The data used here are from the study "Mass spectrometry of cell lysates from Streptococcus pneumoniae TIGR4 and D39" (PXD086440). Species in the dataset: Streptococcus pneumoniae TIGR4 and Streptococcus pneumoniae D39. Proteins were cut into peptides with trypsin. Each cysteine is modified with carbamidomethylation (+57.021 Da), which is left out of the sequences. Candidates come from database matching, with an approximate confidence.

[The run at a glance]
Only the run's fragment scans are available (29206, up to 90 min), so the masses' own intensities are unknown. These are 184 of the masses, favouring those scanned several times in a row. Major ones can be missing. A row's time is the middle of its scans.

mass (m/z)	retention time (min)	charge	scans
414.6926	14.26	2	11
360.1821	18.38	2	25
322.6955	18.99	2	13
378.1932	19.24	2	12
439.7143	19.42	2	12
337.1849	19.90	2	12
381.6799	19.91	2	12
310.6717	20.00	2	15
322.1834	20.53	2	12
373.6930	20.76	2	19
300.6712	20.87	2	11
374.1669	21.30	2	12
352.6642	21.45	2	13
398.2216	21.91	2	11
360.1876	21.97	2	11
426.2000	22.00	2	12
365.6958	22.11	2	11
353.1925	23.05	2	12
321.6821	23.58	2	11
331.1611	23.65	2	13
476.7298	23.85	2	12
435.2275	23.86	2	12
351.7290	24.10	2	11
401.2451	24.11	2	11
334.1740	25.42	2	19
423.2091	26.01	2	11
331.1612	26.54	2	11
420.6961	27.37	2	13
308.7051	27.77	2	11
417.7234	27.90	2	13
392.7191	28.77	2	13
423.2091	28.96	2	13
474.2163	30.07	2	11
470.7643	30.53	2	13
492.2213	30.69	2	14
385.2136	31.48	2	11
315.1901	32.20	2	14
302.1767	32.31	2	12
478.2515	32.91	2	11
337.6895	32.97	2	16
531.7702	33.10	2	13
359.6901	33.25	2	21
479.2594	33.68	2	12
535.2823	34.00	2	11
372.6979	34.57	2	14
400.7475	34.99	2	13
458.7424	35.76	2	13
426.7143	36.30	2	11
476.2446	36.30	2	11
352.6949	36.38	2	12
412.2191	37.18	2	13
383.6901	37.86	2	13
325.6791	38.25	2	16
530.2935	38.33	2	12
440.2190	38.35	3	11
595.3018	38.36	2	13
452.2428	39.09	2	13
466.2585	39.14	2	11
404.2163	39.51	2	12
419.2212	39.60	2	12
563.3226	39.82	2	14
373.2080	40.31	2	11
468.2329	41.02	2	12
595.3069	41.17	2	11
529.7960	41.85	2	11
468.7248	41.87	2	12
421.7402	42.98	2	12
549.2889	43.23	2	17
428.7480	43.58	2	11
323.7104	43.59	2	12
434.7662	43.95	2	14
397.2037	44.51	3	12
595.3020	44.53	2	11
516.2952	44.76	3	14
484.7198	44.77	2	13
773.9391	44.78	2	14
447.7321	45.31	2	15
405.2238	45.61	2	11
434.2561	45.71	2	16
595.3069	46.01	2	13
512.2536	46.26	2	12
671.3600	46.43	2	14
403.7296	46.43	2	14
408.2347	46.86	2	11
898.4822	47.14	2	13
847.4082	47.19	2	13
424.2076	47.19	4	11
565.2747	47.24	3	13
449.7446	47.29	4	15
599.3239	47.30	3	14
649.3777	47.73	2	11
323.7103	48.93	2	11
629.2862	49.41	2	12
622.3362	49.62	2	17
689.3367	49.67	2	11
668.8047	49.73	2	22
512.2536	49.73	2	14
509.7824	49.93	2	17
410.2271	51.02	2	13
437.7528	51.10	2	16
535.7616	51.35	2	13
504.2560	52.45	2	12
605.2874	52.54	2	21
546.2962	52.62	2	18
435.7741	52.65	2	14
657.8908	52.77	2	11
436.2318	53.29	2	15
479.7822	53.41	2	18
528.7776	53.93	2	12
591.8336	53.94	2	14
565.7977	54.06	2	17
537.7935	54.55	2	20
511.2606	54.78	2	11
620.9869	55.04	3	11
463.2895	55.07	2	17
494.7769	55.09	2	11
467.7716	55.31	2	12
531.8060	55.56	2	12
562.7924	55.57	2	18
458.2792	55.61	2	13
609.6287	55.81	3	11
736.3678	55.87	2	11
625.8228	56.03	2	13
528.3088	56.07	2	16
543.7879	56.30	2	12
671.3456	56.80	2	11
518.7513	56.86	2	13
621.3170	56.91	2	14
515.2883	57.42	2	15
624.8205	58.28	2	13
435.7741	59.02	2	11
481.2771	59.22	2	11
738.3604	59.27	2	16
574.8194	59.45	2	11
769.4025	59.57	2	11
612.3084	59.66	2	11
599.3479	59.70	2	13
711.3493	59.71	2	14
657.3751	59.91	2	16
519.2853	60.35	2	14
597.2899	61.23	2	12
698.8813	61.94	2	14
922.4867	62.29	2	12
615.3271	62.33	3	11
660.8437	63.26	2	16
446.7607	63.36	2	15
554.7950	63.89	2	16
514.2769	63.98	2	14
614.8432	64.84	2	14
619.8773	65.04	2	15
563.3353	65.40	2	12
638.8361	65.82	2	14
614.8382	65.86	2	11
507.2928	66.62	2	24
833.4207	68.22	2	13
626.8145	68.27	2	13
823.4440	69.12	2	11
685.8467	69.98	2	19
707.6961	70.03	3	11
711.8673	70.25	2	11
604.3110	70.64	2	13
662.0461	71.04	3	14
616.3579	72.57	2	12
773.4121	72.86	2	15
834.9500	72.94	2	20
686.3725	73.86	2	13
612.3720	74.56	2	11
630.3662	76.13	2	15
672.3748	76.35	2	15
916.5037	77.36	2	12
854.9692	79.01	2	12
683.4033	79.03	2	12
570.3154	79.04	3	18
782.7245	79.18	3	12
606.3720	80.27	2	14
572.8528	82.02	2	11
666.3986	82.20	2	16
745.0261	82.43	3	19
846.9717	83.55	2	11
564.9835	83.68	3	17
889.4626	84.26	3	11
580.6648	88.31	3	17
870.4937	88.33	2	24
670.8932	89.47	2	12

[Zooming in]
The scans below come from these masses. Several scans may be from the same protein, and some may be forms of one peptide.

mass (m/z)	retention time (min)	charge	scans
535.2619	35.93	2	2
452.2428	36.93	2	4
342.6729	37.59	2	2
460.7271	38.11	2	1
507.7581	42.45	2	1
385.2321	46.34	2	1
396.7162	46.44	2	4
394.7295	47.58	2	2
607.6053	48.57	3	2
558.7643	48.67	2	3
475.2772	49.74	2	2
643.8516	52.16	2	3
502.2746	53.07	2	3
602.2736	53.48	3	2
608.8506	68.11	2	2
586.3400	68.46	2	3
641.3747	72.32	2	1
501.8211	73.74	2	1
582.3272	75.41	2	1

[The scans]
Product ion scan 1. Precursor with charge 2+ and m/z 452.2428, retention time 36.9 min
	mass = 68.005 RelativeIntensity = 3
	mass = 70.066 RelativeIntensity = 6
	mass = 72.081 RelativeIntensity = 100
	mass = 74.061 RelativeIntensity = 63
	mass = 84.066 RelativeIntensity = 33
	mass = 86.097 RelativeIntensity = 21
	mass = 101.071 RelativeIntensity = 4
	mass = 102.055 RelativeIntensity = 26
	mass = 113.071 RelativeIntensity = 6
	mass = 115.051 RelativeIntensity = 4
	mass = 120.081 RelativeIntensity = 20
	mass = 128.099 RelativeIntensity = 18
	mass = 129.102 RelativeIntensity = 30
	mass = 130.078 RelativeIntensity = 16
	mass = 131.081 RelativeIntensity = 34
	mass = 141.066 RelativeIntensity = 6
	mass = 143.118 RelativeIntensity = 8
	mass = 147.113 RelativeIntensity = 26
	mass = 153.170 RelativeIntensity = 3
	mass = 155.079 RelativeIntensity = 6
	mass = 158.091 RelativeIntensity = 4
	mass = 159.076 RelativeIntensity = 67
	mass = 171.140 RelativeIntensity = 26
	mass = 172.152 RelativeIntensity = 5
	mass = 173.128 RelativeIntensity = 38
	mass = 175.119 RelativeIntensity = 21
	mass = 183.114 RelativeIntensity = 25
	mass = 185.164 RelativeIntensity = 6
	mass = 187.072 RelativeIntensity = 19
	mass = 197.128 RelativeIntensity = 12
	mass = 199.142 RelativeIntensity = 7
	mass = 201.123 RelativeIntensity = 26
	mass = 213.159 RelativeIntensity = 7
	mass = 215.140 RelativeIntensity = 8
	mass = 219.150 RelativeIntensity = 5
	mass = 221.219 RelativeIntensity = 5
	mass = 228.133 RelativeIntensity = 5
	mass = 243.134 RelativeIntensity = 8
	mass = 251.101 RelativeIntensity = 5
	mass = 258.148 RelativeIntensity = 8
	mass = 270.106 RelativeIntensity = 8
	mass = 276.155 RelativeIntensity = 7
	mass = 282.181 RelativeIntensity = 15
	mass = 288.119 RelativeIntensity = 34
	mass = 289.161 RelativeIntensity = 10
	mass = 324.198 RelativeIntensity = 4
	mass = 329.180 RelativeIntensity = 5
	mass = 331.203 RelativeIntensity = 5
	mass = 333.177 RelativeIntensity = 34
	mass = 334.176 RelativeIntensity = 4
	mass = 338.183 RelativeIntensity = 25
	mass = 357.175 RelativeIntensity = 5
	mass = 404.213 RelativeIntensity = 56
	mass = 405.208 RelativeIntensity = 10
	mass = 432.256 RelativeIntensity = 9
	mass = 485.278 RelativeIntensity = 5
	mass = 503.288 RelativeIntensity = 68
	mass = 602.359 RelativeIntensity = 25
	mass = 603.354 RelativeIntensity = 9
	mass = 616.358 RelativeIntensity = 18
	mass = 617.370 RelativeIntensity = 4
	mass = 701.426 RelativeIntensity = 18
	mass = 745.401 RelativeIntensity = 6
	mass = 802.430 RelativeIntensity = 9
Fragment assignments:
  72.08 imm V
  74.06 a1
  86.10 imm L/I
  102.06 imm E
  129.10 y1-H2O
  131.08 a2
  141.07 b2-H2O
  147.11 y1
  159.08 b2
  185.16 IV-CO internal
  187.07 GE internal
  213.16 IV internal
  215.14 EI-CO internal
  228.13 VAG internal
  243.13 EI internal
  258.15 y2-H2O
  270.11 b3-H2O
  276.16 y2
  288.12 b3
  333.18 y3
  357.18 VAGE internal
  404.21 y4
  485.28 y5-H2O
  503.29 y5
  616.36 y6
  745.40 y7
  802.43 y8
Likeliest peptide: TGEIVAGEK 99%

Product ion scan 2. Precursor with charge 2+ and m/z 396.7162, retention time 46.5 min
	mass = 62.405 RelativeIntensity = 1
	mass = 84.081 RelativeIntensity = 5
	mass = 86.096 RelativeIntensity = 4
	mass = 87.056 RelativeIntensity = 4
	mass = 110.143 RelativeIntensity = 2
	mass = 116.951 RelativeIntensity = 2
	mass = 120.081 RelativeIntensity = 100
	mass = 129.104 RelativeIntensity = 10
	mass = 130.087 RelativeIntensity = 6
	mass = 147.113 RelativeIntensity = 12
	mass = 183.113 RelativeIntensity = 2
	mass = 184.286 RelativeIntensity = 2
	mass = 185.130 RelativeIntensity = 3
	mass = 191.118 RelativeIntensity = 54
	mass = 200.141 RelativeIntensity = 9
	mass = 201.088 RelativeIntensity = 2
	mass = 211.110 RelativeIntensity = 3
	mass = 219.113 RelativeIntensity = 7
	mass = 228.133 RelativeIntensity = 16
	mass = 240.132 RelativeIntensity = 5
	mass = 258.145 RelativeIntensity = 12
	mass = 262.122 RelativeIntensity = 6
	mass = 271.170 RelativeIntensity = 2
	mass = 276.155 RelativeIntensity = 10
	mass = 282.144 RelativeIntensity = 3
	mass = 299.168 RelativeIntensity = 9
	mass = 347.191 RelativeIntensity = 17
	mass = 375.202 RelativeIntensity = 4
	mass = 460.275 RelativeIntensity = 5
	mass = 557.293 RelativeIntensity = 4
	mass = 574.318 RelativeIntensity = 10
Fragment assignments:
  84.08 imm K-NH3
  86.10 imm L/I
  87.06 imm N
  120.08 imm F
  129.10 y1-H2O
  130.09 y1-NH3
  147.11 y1
  185.13 LA internal
  191.12 a2
  200.14 NL-CO internal
  201.09 AE internal
  219.11 b2
  228.13 NL internal
  258.15 y2-H2O
  276.16 y2
  299.17 NLA internal
  347.19 y3
  375.20 FNL internal
  460.28 y4
  557.29 y5-NH3
  574.32 y5
Likeliest peptide: AFNLAEK 99%

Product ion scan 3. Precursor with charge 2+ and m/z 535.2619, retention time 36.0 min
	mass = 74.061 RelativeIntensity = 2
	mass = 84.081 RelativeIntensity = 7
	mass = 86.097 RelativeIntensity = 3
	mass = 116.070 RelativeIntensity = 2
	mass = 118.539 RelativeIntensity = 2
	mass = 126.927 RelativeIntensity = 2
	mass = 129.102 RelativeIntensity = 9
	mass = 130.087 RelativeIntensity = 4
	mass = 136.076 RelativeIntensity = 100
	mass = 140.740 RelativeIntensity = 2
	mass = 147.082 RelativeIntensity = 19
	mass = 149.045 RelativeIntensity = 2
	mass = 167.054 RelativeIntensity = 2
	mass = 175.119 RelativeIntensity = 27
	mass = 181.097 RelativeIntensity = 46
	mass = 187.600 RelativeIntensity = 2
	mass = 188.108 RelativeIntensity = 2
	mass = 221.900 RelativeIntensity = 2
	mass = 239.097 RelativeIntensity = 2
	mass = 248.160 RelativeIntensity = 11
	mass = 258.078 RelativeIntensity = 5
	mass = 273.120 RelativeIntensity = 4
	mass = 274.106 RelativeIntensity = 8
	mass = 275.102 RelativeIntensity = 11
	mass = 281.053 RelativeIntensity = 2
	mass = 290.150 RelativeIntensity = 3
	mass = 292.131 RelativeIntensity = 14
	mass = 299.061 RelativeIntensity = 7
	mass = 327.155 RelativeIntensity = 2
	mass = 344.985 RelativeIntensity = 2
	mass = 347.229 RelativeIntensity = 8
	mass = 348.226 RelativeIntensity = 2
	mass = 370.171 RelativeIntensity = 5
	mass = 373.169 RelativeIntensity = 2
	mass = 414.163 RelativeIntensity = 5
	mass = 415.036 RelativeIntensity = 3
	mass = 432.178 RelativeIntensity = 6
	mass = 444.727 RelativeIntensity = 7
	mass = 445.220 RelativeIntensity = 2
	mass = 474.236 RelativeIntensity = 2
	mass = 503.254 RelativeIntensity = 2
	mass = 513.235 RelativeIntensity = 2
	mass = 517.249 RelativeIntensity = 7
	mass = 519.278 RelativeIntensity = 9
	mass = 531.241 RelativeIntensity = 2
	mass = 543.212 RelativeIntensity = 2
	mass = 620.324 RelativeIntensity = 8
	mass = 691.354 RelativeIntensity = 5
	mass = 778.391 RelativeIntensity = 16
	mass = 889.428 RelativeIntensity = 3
Fragment assignments:
  74.06 imm T
  84.08 imm K-NH3
  129.10 y1-H2O
  130.09 y1-NH3
  136.08 imm Y
  248.16 y2
  275.10 b2-NH3
  292.13 b2
  347.23 y3
  373.17 TGDV internal
  444.73 y9-H2O 2+
  445.22 y9-NH3 2+
  519.28 y5
  620.32 y6
  691.35 y7
  778.39 y8
  889.43 y9-NH3
Likeliest peptide: YQSATGDVTK 99%

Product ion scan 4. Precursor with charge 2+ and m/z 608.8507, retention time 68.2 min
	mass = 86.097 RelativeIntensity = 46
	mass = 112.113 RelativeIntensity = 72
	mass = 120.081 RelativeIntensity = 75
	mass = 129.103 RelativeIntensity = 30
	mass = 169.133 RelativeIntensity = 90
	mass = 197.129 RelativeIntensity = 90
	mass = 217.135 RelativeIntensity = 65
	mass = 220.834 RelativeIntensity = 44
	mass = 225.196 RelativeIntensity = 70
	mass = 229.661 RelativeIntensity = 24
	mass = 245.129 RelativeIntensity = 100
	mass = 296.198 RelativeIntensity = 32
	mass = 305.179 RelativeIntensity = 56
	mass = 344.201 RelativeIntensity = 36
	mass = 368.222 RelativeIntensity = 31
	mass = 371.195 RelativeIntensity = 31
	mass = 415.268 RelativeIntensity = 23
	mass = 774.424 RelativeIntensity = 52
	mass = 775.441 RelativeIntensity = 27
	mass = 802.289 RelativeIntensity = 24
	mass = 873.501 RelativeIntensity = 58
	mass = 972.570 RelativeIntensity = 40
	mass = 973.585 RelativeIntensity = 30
Fragment assignments:
  120.08 imm F
  129.10 y1-H2O
  169.13 PV-CO internal
  197.13 PV internal
  217.14 a2
  245.13 b2
  296.20 PVV internal
  305.18 y3
  344.20 b3
  774.42 y8
  873.50 y9
  972.57 y10
Likeliest peptide: FPVVAVEAVTGK 90%

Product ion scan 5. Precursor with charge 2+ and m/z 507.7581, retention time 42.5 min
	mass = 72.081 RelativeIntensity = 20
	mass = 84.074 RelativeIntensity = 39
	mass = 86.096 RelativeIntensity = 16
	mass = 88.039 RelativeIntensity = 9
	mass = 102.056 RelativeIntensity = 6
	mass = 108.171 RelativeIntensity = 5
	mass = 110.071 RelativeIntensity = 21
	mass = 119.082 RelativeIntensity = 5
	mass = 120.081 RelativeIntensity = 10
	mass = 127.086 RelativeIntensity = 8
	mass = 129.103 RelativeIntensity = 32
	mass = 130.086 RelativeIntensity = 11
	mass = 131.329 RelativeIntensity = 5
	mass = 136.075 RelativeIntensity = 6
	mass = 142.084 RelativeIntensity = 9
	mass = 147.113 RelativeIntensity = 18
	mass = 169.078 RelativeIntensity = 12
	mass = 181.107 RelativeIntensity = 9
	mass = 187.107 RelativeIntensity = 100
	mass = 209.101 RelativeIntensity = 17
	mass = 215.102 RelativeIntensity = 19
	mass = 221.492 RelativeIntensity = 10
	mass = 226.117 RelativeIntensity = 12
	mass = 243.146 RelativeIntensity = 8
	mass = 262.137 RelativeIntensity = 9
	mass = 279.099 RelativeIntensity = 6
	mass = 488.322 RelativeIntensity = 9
Fragment assignments: no ion series assigned
Likeliest peptide: not identified

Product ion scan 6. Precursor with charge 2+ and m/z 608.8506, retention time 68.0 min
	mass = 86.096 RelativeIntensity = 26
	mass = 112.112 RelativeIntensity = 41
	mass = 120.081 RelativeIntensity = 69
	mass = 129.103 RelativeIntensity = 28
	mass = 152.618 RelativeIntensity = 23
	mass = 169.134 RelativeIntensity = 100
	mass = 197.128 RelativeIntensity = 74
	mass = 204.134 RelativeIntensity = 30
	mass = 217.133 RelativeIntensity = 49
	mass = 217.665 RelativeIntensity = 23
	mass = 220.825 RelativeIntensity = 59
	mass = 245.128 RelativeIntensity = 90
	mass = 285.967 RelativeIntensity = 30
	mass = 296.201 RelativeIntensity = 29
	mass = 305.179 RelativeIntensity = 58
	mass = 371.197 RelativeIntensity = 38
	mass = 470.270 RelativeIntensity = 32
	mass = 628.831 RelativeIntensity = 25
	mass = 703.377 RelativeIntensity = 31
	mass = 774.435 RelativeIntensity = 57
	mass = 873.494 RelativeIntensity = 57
The same precursor as scan 4 and at about the same time. The peaks in common include that scan's b2, y3, y8 and y9.
Fragment assignments:
  120.08 imm F
  129.10 y1-H2O
  169.13 PV-CO internal
  197.13 PV internal
  204.13 y2
  217.13 a2
  245.13 b2
  305.18 y3
  774.44 y8
  873.49 y9
Likeliest peptide: FPVVAVEAVTGK 90%

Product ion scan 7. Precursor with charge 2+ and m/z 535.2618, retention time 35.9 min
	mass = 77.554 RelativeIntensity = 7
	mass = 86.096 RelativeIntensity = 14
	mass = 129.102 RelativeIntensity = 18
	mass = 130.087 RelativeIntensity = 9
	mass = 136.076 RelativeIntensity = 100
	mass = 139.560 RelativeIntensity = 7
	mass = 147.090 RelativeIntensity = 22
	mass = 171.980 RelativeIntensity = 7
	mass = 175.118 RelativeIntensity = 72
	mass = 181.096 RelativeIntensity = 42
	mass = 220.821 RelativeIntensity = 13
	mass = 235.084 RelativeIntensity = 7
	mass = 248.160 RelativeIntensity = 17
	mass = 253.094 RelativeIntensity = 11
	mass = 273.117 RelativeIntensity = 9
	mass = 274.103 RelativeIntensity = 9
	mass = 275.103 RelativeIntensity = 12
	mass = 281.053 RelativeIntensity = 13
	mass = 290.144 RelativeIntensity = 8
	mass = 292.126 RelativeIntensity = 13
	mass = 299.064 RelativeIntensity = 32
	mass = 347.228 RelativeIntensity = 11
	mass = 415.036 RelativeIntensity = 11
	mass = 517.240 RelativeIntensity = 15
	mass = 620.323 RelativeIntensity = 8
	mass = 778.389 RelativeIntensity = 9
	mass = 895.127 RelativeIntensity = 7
The same precursor as scan 3 and at about the same time. The peaks in common include that scan's b2, y2, y3, y6 and y8.
Fragment assignments:
  129.10 y1-H2O
  130.09 y1-NH3
  136.08 imm Y
  248.16 y2
  274.10 TGD internal
  275.10 b2-NH3
  292.13 b2
  347.23 y3
  620.32 y6
  778.39 y8
Likeliest peptide: YQSATGDVTK 90%

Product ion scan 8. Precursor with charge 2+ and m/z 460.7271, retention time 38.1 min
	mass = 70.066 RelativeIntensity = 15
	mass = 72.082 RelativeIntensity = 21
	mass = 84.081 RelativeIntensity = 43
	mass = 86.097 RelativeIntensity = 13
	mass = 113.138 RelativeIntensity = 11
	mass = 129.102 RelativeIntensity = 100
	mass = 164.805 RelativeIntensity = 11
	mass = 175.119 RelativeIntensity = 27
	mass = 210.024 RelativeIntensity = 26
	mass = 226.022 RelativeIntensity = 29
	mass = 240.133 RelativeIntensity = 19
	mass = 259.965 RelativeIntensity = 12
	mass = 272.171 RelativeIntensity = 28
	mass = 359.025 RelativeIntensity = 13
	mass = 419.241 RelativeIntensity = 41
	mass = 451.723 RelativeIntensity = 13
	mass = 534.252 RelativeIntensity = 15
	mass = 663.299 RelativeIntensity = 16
Fragment assignments:
  70.07 imm P
  84.08 imm K-NH3
  175.12 y1
  240.13 b2-H2O
  272.17 y2
  419.24 y3
  451.72 parent-H2O 2+
  663.30 y5
Likeliest peptide: EKEDFPR 99%

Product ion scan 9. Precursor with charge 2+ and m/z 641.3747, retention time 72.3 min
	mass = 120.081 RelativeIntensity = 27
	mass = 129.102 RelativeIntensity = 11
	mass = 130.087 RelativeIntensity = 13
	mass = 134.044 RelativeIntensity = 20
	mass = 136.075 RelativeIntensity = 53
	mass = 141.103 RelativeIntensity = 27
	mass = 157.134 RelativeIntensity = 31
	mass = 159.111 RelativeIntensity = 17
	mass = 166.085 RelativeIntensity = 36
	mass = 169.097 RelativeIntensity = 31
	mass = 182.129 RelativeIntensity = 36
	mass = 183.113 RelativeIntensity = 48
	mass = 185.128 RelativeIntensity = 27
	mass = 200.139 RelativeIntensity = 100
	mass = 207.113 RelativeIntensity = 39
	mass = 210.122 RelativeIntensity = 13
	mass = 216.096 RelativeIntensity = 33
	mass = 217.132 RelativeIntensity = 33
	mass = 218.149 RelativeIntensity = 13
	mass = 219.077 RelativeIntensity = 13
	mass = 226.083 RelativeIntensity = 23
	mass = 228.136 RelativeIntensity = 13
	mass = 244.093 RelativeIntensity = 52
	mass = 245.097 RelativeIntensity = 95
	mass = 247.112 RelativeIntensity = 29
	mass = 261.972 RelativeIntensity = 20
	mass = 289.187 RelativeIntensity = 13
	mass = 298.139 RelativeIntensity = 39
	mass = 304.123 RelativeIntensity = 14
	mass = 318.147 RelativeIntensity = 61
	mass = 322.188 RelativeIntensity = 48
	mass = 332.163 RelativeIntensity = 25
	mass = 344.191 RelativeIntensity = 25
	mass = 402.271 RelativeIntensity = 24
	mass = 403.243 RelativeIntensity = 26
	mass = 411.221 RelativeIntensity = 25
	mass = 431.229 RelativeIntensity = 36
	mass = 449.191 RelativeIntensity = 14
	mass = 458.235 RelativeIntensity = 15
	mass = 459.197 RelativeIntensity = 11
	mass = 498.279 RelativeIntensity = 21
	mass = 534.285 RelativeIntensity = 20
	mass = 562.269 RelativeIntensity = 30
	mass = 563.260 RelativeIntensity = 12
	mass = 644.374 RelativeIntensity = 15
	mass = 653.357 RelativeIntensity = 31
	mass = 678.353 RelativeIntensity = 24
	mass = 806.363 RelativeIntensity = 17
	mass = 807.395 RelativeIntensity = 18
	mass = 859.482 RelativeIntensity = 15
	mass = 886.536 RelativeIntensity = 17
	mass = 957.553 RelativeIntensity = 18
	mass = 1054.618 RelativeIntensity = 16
Fragment assignments:
  129.10 y1-H2O
  130.09 y1-NH3
  200.14 a2
  210.12 b2-H2O
  218.15 y2
  228.14 b2
  289.19 y3
  402.27 y4
  886.54 y8
  957.55 y9
  1054.62 y10
Likeliest peptide: QVPAEILEIAAK 99%

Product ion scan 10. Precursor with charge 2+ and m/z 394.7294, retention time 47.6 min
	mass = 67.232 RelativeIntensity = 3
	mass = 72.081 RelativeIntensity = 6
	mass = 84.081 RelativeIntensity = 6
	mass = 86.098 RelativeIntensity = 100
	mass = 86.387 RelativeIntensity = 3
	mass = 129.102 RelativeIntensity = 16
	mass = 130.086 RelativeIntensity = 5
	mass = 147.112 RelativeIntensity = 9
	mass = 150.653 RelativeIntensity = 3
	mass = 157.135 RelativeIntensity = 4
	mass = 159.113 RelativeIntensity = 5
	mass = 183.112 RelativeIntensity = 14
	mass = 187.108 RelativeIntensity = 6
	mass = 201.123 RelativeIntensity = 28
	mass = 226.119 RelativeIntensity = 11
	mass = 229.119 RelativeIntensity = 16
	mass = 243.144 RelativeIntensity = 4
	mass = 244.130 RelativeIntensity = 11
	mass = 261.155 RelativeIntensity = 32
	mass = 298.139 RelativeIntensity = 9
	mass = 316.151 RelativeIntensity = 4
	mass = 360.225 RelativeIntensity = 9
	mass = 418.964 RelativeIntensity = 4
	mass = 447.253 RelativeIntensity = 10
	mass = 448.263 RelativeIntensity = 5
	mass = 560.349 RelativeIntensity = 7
Fragment assignments:
  72.08 imm V
  84.08 imm K-NH3
  86.10 imm L/I
  129.10 y1-H2O
  130.09 y1-NH3
  147.11 y1
  159.11 SV-CO internal
  187.11 SV internal
  201.12 a2
  229.12 b2
  243.14 y2-H2O
  244.13 y2-NH3
  261.16 y2
  298.14 DIS-H2O internal
  316.15 DIS internal
  360.23 y3
  447.25 y4
  560.35 y5
Likeliest peptide: LDISVNK 60% or TVDIVNK 40%
More than one peptide fits the precursor and some of the fragments.

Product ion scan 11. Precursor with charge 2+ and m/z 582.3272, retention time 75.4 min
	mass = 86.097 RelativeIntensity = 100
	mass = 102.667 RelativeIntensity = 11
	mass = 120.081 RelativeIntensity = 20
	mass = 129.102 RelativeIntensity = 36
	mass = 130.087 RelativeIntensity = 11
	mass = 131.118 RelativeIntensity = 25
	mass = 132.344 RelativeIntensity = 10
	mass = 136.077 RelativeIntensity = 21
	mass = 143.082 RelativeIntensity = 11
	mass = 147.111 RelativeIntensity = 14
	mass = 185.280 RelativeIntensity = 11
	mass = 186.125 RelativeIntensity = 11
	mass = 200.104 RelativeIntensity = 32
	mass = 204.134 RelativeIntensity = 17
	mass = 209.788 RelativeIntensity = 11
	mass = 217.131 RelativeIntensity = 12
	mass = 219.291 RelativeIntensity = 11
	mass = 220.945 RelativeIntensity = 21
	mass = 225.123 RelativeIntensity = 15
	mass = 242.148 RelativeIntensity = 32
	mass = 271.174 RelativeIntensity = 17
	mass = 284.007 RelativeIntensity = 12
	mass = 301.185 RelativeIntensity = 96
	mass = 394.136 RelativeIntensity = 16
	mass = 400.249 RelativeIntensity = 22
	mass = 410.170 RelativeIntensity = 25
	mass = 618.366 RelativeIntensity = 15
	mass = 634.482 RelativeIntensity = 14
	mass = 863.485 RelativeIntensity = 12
Fragment assignments:
  86.10 imm L/I
  120.08 imm F
  129.10 y1-H2O
  130.09 y1-NH3
  147.11 y1
  204.13 y2
  225.12 b2-NH3
  242.15 b2
  301.19 y3
  400.25 y4
  410.17 FDF internal
Likeliest peptide: IQFDFIVPGK 99%

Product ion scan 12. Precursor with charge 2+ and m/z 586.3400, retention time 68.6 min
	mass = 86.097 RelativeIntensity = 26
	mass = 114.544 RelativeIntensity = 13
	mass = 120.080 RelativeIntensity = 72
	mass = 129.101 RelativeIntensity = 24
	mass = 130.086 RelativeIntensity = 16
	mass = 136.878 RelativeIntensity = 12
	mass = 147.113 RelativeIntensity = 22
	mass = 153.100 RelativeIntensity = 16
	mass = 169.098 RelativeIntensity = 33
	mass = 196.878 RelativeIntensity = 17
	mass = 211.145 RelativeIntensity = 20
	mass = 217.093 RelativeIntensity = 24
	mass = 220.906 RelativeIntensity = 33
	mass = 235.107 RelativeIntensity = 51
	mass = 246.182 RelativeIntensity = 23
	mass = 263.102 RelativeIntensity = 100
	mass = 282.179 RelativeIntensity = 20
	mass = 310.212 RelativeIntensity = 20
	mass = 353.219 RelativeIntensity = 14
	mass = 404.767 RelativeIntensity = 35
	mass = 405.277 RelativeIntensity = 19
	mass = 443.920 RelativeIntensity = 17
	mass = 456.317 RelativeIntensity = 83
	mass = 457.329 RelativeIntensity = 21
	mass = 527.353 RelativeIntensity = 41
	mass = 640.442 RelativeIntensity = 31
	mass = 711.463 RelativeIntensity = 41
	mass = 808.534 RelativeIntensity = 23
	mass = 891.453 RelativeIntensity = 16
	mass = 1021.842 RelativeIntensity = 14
Fragment assignments:
  86.10 imm L/I
  120.08 imm F
  129.10 y1-H2O
  130.09 y1-NH3
  147.11 y1
  169.10 PA internal
  211.15 PL internal
  235.11 a2
  246.18 y2
  263.10 b2
  282.18 PAI internal
  310.21 PLV internal
  353.22 PAIA internal
  404.77 y8 2+
  456.32 y4
  527.35 y5
  640.44 y6
  711.46 y7
  808.53 y8
Likeliest peptide: FDTPAIAPLVK 99%

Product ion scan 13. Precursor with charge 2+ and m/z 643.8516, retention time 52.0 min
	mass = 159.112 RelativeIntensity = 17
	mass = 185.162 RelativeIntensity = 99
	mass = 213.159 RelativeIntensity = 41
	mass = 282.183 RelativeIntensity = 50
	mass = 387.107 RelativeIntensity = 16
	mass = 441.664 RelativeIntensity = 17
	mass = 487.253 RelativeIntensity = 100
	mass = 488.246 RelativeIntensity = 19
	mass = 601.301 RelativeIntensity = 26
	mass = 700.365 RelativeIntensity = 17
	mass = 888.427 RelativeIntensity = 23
Fragment assignments:
  185.16 a2
  213.16 b2
  282.18 b3-H2O
  487.25 y5
  601.30 y6
  700.37 y7
  888.43 y9
Likeliest peptide: VISVTSVNPGEGK 90%

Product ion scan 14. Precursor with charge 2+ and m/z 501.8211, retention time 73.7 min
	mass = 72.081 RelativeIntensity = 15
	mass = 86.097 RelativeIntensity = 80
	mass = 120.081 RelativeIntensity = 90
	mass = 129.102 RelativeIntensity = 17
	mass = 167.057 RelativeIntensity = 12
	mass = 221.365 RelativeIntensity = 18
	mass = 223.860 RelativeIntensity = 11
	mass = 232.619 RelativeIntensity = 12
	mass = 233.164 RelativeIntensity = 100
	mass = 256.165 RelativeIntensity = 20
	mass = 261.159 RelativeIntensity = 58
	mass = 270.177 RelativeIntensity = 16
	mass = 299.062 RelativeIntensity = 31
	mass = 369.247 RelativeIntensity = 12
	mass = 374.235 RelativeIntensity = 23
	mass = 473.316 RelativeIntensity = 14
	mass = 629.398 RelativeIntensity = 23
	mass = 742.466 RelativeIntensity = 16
Fragment assignments:
  72.08 imm V
  86.10 imm L/I
  120.08 imm F
  129.10 y1-H2O
  233.16 a2
  256.17 GVV internal
  261.16 b2
  369.25 LGVV internal
  374.24 y3
  473.32 y4
  629.40 b6
Likeliest peptide: LFLGVVLNK 90%

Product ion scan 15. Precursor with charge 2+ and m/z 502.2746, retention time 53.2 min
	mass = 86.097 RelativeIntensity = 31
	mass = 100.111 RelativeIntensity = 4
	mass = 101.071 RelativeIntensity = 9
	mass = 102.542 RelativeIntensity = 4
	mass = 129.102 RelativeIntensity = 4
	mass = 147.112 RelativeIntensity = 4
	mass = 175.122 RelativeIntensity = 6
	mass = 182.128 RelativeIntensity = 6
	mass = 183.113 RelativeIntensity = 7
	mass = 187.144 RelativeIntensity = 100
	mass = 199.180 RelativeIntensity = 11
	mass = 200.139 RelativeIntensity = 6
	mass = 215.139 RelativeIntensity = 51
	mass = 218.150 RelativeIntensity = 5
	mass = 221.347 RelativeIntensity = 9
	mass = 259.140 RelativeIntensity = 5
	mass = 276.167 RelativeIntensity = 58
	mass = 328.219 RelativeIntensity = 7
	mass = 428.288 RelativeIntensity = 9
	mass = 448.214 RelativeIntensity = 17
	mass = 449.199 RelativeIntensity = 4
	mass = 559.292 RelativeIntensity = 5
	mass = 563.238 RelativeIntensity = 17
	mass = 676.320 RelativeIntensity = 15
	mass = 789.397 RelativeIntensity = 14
Fragment assignments:
  86.10 imm L/I
  175.12 y1
  187.14 a2
  215.14 b2
  259.14 y2-NH3
  276.17 y2
  328.22 b3
  448.21 y4
  563.24 y5
  676.32 y6
  789.40 y7
Likeliest peptide: TLLIDGDTR 50% or TLLLDGDTR 50%
These differ only by I and L, which have the same mass.

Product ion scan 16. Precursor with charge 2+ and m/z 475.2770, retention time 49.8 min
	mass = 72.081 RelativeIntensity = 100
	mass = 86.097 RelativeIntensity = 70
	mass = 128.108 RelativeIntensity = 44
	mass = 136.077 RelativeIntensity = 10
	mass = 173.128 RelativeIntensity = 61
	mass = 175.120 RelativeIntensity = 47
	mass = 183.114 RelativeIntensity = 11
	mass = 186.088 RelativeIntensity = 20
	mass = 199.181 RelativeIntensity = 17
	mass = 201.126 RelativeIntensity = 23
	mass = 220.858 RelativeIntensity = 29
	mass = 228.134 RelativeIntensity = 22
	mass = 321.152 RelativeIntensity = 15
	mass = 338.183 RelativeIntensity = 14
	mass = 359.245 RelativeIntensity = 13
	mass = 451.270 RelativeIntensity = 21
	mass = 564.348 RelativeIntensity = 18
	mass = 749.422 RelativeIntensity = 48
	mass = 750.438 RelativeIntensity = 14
Fragment assignments:
  72.08 imm V
  86.10 imm L/I
  136.08 imm Y
  173.13 a2
  175.12 y1
  183.11 b2-H2O
  186.09 GQ internal
  201.13 b2
  321.15 y2-NH3
  338.18 y2
  451.27 y3
  564.35 y4
  749.42 y6
Likeliest peptide: VTGQILYR 99%

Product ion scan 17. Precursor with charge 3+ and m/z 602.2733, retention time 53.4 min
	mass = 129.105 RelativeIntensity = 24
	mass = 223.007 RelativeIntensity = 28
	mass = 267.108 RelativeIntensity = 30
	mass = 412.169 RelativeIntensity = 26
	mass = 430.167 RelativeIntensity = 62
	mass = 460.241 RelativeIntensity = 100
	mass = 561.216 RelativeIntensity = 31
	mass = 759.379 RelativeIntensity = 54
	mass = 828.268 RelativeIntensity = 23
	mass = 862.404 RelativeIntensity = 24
Fragment assignments:
  267.11 b2
  412.17 b3-H2O
  430.17 b3
  460.24 y4
  561.22 b4
  759.38 y7
Likeliest peptide: EHYMPTSAEGELPESK 90%

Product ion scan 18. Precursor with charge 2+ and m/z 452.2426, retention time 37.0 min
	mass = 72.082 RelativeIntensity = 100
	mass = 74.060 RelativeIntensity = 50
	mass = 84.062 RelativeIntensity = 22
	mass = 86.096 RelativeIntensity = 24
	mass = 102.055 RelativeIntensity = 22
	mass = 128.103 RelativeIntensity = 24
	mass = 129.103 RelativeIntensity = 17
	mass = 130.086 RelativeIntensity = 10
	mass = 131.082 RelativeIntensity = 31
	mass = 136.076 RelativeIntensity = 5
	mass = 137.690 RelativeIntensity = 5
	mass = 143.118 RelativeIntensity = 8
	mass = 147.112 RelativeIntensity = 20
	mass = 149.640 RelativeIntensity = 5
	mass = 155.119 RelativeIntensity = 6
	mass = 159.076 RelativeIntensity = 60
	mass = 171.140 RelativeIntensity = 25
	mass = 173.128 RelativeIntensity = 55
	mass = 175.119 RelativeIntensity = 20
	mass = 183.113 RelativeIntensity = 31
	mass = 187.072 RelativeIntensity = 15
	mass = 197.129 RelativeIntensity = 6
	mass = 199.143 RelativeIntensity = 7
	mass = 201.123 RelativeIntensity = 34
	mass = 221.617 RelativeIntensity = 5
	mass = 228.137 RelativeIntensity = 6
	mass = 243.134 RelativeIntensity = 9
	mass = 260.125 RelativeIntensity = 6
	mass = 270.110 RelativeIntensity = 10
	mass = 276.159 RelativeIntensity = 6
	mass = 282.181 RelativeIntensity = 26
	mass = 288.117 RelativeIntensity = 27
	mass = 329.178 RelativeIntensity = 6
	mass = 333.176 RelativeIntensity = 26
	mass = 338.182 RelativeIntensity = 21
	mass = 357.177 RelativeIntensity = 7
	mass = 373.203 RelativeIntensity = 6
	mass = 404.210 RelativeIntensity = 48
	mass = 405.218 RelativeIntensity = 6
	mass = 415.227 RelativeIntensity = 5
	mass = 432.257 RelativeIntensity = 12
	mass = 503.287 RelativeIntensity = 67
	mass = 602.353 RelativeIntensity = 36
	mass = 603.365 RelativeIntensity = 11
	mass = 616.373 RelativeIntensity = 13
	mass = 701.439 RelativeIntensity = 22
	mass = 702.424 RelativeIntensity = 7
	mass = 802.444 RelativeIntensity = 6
The same precursor as scan 1 and at about the same time. The peaks in common include that scan's b3, y1, y2, y3, y4, y5, y6 and y8.
Fragment assignments:
  72.08 imm V
  74.06 a1
  86.10 imm L/I
  102.06 imm E
  129.10 y1-H2O
  130.09 y1-NH3
  131.08 a2
  147.11 y1
  159.08 b2
  187.07 GE internal
  243.13 EI internal
  260.13 a3
  270.11 b3-H2O
  276.16 y2
  288.12 b3
  333.18 y3
  357.18 VAGE internal
  373.20 y7 2+
  404.21 y4
  503.29 y5
  616.37 y6
  802.44 y8
Likeliest peptide: TGEIVAGEK 99%

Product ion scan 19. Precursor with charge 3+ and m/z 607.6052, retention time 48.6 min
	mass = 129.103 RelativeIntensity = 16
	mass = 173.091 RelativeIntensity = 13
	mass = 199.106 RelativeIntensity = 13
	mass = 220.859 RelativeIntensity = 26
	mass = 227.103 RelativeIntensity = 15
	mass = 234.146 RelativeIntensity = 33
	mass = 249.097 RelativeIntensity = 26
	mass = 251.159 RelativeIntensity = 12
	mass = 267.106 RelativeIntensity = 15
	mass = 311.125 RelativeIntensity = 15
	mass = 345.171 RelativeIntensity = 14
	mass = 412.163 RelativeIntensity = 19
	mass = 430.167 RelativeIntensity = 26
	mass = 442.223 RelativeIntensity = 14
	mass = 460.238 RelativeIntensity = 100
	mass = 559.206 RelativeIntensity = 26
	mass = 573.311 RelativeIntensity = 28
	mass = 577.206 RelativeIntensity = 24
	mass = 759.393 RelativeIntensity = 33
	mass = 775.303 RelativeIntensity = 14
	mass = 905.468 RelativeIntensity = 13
Relative to scan 17, this peptide measures about 16.00 Da heavier. The peaks in common include scan 17's b2, b3, y4 and y7. Shifted by that mass: that scan's b4 to 577.21.
Fragment assignments:
  129.10 y1-H2O
  173.09 y3-H2O 2+
  199.11 PT internal
  227.10 PE internal
  234.15 y2
  249.10 b2-H2O
  267.11 b2
  345.17 y3-H2O
  412.16 b3-H2O
  430.17 b3
  442.22 y4-H2O
  460.24 y4
  559.21 b4-H2O
  577.21 b4
  759.39 y7
  775.30 b6
Likeliest peptide: EHYM(+15.99)PTSAEGELPESK 90%

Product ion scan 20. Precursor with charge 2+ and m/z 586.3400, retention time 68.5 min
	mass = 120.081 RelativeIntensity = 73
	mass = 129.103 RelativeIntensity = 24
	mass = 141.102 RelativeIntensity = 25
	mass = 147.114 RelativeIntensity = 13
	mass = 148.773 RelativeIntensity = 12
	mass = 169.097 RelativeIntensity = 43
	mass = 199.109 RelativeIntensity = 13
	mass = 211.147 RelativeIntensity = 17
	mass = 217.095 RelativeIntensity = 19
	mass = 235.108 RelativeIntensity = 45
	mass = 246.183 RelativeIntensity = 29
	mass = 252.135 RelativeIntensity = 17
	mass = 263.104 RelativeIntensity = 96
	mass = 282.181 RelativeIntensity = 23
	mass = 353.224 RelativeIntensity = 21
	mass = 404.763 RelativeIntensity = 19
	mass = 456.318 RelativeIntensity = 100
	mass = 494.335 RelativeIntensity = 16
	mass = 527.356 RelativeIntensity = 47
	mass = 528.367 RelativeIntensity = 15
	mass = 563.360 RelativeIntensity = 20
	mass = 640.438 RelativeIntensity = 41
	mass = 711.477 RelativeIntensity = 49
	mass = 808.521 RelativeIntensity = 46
Same precursor as scan 12 and at about the same time. Recurring here: scan 12's y1, y2, y4, y5, y6, y7, y8 and y8 2+.
Fragment assignments:
  120.08 imm F
  129.10 y1-H2O
  141.10 PA-CO internal
  147.11 y1
  169.10 PA internal
  199.11 TP internal
  235.11 a2
  246.18 y2
  263.10 b2
  282.18 PAI internal
  404.76 y8 2+
  456.32 y4
  527.36 y5
  563.36 PAIAPL internal
  640.44 y6
  711.48 y7
  808.52 y8
Likeliest peptide: FDTPAIAPLVK 99%

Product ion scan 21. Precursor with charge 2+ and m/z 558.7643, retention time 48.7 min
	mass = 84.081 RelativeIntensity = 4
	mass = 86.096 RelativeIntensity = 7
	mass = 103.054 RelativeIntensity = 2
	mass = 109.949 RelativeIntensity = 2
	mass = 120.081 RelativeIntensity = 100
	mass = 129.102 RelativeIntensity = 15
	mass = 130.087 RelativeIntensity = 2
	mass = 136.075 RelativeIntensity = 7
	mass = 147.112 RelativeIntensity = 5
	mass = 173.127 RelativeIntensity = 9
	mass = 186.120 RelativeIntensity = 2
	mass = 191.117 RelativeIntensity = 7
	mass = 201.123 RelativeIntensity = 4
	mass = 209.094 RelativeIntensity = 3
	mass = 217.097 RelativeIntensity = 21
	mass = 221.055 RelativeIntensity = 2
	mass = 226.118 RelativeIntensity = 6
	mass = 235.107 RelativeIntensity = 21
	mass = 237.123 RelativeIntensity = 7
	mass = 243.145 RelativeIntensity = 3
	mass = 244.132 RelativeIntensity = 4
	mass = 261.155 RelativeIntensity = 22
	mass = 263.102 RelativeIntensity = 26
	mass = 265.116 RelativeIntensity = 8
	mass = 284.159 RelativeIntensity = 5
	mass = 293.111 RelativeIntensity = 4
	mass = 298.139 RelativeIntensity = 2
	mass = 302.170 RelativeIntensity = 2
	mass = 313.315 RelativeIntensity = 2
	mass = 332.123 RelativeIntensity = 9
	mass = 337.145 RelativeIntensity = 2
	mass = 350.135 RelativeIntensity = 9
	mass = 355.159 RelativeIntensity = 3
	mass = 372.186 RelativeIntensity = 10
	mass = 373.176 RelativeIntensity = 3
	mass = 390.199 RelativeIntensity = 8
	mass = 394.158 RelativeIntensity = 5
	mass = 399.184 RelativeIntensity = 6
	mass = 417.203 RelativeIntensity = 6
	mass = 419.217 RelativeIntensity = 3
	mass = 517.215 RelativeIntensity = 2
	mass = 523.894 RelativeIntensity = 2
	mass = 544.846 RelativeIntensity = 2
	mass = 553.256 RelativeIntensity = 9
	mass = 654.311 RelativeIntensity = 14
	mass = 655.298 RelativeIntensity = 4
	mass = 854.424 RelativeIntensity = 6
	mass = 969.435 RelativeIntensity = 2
Fragment assignments:
  84.08 imm K-NH3
  86.10 imm L/I
  120.08 imm F
  129.10 y1-H2O
  130.09 y1-NH3
  136.08 imm Y
  147.11 y1
  173.13 SL-CO internal
  201.12 SL internal
  235.11 a2
  237.12 TY-CO internal
  243.15 y2-H2O
  244.13 y2-NH3
  261.16 y2
  263.10 b2
  265.12 TY internal
  284.16 SLT-H2O internal
  293.11 YE internal
  302.17 SLT internal
  332.12 b3-H2O
  350.14 b3
  372.19 y3-H2O
  373.18 y3-NH3
  390.20 y3
  394.16 TYE internal
  553.26 y4
  654.31 y5
  854.42 y7
  969.44 y8
Likeliest peptide: FDSLTYENK 99%

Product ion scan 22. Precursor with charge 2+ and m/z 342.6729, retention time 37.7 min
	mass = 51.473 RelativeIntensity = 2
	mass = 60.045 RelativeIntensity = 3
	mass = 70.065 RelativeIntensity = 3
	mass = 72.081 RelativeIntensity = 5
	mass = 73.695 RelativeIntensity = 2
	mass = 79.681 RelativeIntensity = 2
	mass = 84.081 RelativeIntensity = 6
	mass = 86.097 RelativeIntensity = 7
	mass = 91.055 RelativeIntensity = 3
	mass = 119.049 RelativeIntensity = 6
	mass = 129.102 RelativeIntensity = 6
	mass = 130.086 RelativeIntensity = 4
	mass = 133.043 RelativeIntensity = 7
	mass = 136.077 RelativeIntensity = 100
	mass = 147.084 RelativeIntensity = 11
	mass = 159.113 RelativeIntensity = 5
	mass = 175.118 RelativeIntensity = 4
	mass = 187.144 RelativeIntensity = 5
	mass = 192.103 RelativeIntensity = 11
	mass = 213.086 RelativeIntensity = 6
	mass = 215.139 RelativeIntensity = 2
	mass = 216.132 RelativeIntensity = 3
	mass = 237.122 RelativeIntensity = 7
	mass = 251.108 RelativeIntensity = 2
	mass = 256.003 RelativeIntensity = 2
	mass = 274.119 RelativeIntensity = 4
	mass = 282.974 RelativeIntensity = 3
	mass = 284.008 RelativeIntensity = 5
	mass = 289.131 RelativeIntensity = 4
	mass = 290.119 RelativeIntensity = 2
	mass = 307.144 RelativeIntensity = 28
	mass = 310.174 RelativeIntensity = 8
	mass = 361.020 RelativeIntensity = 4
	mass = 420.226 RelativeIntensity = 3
Fragment assignments: no ion series assigned
Likeliest peptide: unidentified

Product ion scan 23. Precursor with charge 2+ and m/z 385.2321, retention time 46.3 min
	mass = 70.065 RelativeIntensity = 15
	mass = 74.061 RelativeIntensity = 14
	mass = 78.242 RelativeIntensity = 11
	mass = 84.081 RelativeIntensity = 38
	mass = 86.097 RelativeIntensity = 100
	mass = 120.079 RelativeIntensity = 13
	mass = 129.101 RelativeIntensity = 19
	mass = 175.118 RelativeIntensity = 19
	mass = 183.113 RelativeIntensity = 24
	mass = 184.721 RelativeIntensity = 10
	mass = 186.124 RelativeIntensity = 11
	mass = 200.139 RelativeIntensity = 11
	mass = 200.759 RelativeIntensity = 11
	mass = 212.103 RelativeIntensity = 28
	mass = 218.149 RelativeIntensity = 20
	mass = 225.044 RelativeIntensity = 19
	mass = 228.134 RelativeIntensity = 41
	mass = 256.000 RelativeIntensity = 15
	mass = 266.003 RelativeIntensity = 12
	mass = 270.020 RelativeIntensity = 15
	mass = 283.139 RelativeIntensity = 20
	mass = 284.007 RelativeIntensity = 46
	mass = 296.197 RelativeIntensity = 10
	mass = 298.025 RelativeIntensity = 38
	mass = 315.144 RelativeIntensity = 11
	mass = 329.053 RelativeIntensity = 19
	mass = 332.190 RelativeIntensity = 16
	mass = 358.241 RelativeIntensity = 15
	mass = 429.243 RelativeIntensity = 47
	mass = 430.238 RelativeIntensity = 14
Fragment assignments:
  70.07 imm P
  84.08 imm K-NH3
  86.10 imm L/I
  129.10 y1-H2O
  200.14 a2
  218.15 y2
  228.13 b2
  283.14 PNA internal
  332.19 y3
  429.24 y4
Likeliest peptide: LNIPNAK 95%

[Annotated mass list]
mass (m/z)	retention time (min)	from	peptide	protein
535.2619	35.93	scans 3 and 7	YQSATGDVTK	a variant or close relative of Threonine synthase (A0AA44MRC1)
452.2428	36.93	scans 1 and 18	TGEIVAGEK	a variant or close relative of Threonine synthase (A0AA44MRC1)
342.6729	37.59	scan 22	unlabelled	-
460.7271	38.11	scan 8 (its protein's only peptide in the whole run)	EKEDFPR	GTP-binding protein (A0A0H2ZN17) (rests on one peptide)
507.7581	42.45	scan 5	unlabelled	-
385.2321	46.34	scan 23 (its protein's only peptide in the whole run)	LNIPNAK	Membrane protein, putative (A0A0H2ZNB1) (rests on one peptide)
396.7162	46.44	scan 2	AFNLAEK	glyS
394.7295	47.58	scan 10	LDISVNK (uncertain)	cpsD, if the peptide is right
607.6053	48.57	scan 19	EHYM(+15.99)PTSAEGELPESK	glyS
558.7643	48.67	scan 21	FDSLTYENK	glyS
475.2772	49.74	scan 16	VTGQILYR	pstB2
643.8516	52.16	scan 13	VISVTSVNPGEGK	cpsD
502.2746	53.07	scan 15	TLLIDGDTR (I or L uncertain)	cpsD
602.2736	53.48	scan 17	EHYMPTSAEGELPESK	glyS
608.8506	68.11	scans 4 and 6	FPVVAVEAVTGK	Threonine synthase (A0AA44MRC1)
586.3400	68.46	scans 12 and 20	FDTPAIAPLVK	Threonine synthase (A0AA44MRC1)
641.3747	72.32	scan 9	QVPAEILEIAAK	NADPH-dependent FMN reductase (A0A0H2ZP54)
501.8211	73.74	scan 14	LFLGVVLNK	cpsD
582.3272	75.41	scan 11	IQFDFIVPGK	cps4H

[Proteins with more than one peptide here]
- Scans 1, 3, 4, 6, 7, 12, 18 and 20: 4 peptides of Threonine synthase (A5N45_09890, A0AA44MRC1) or of its close relatives.
- Scans 2, 17, 19 and 21: 3 peptides of Glycine--tRNA ligase beta subunit (glyS, Q04JM8). These scans cover residues 431-446, 511-519 and 582-588 of its 678 residues.
- Scans 13, 14 and 15: 3 peptides of Tyrosine-protein kinase CpsD (cpsD, Q9AHD2). These scans cover residues 37-49, 67-75 and 199-207 of its 227 residues. Scan 10 may belong here too.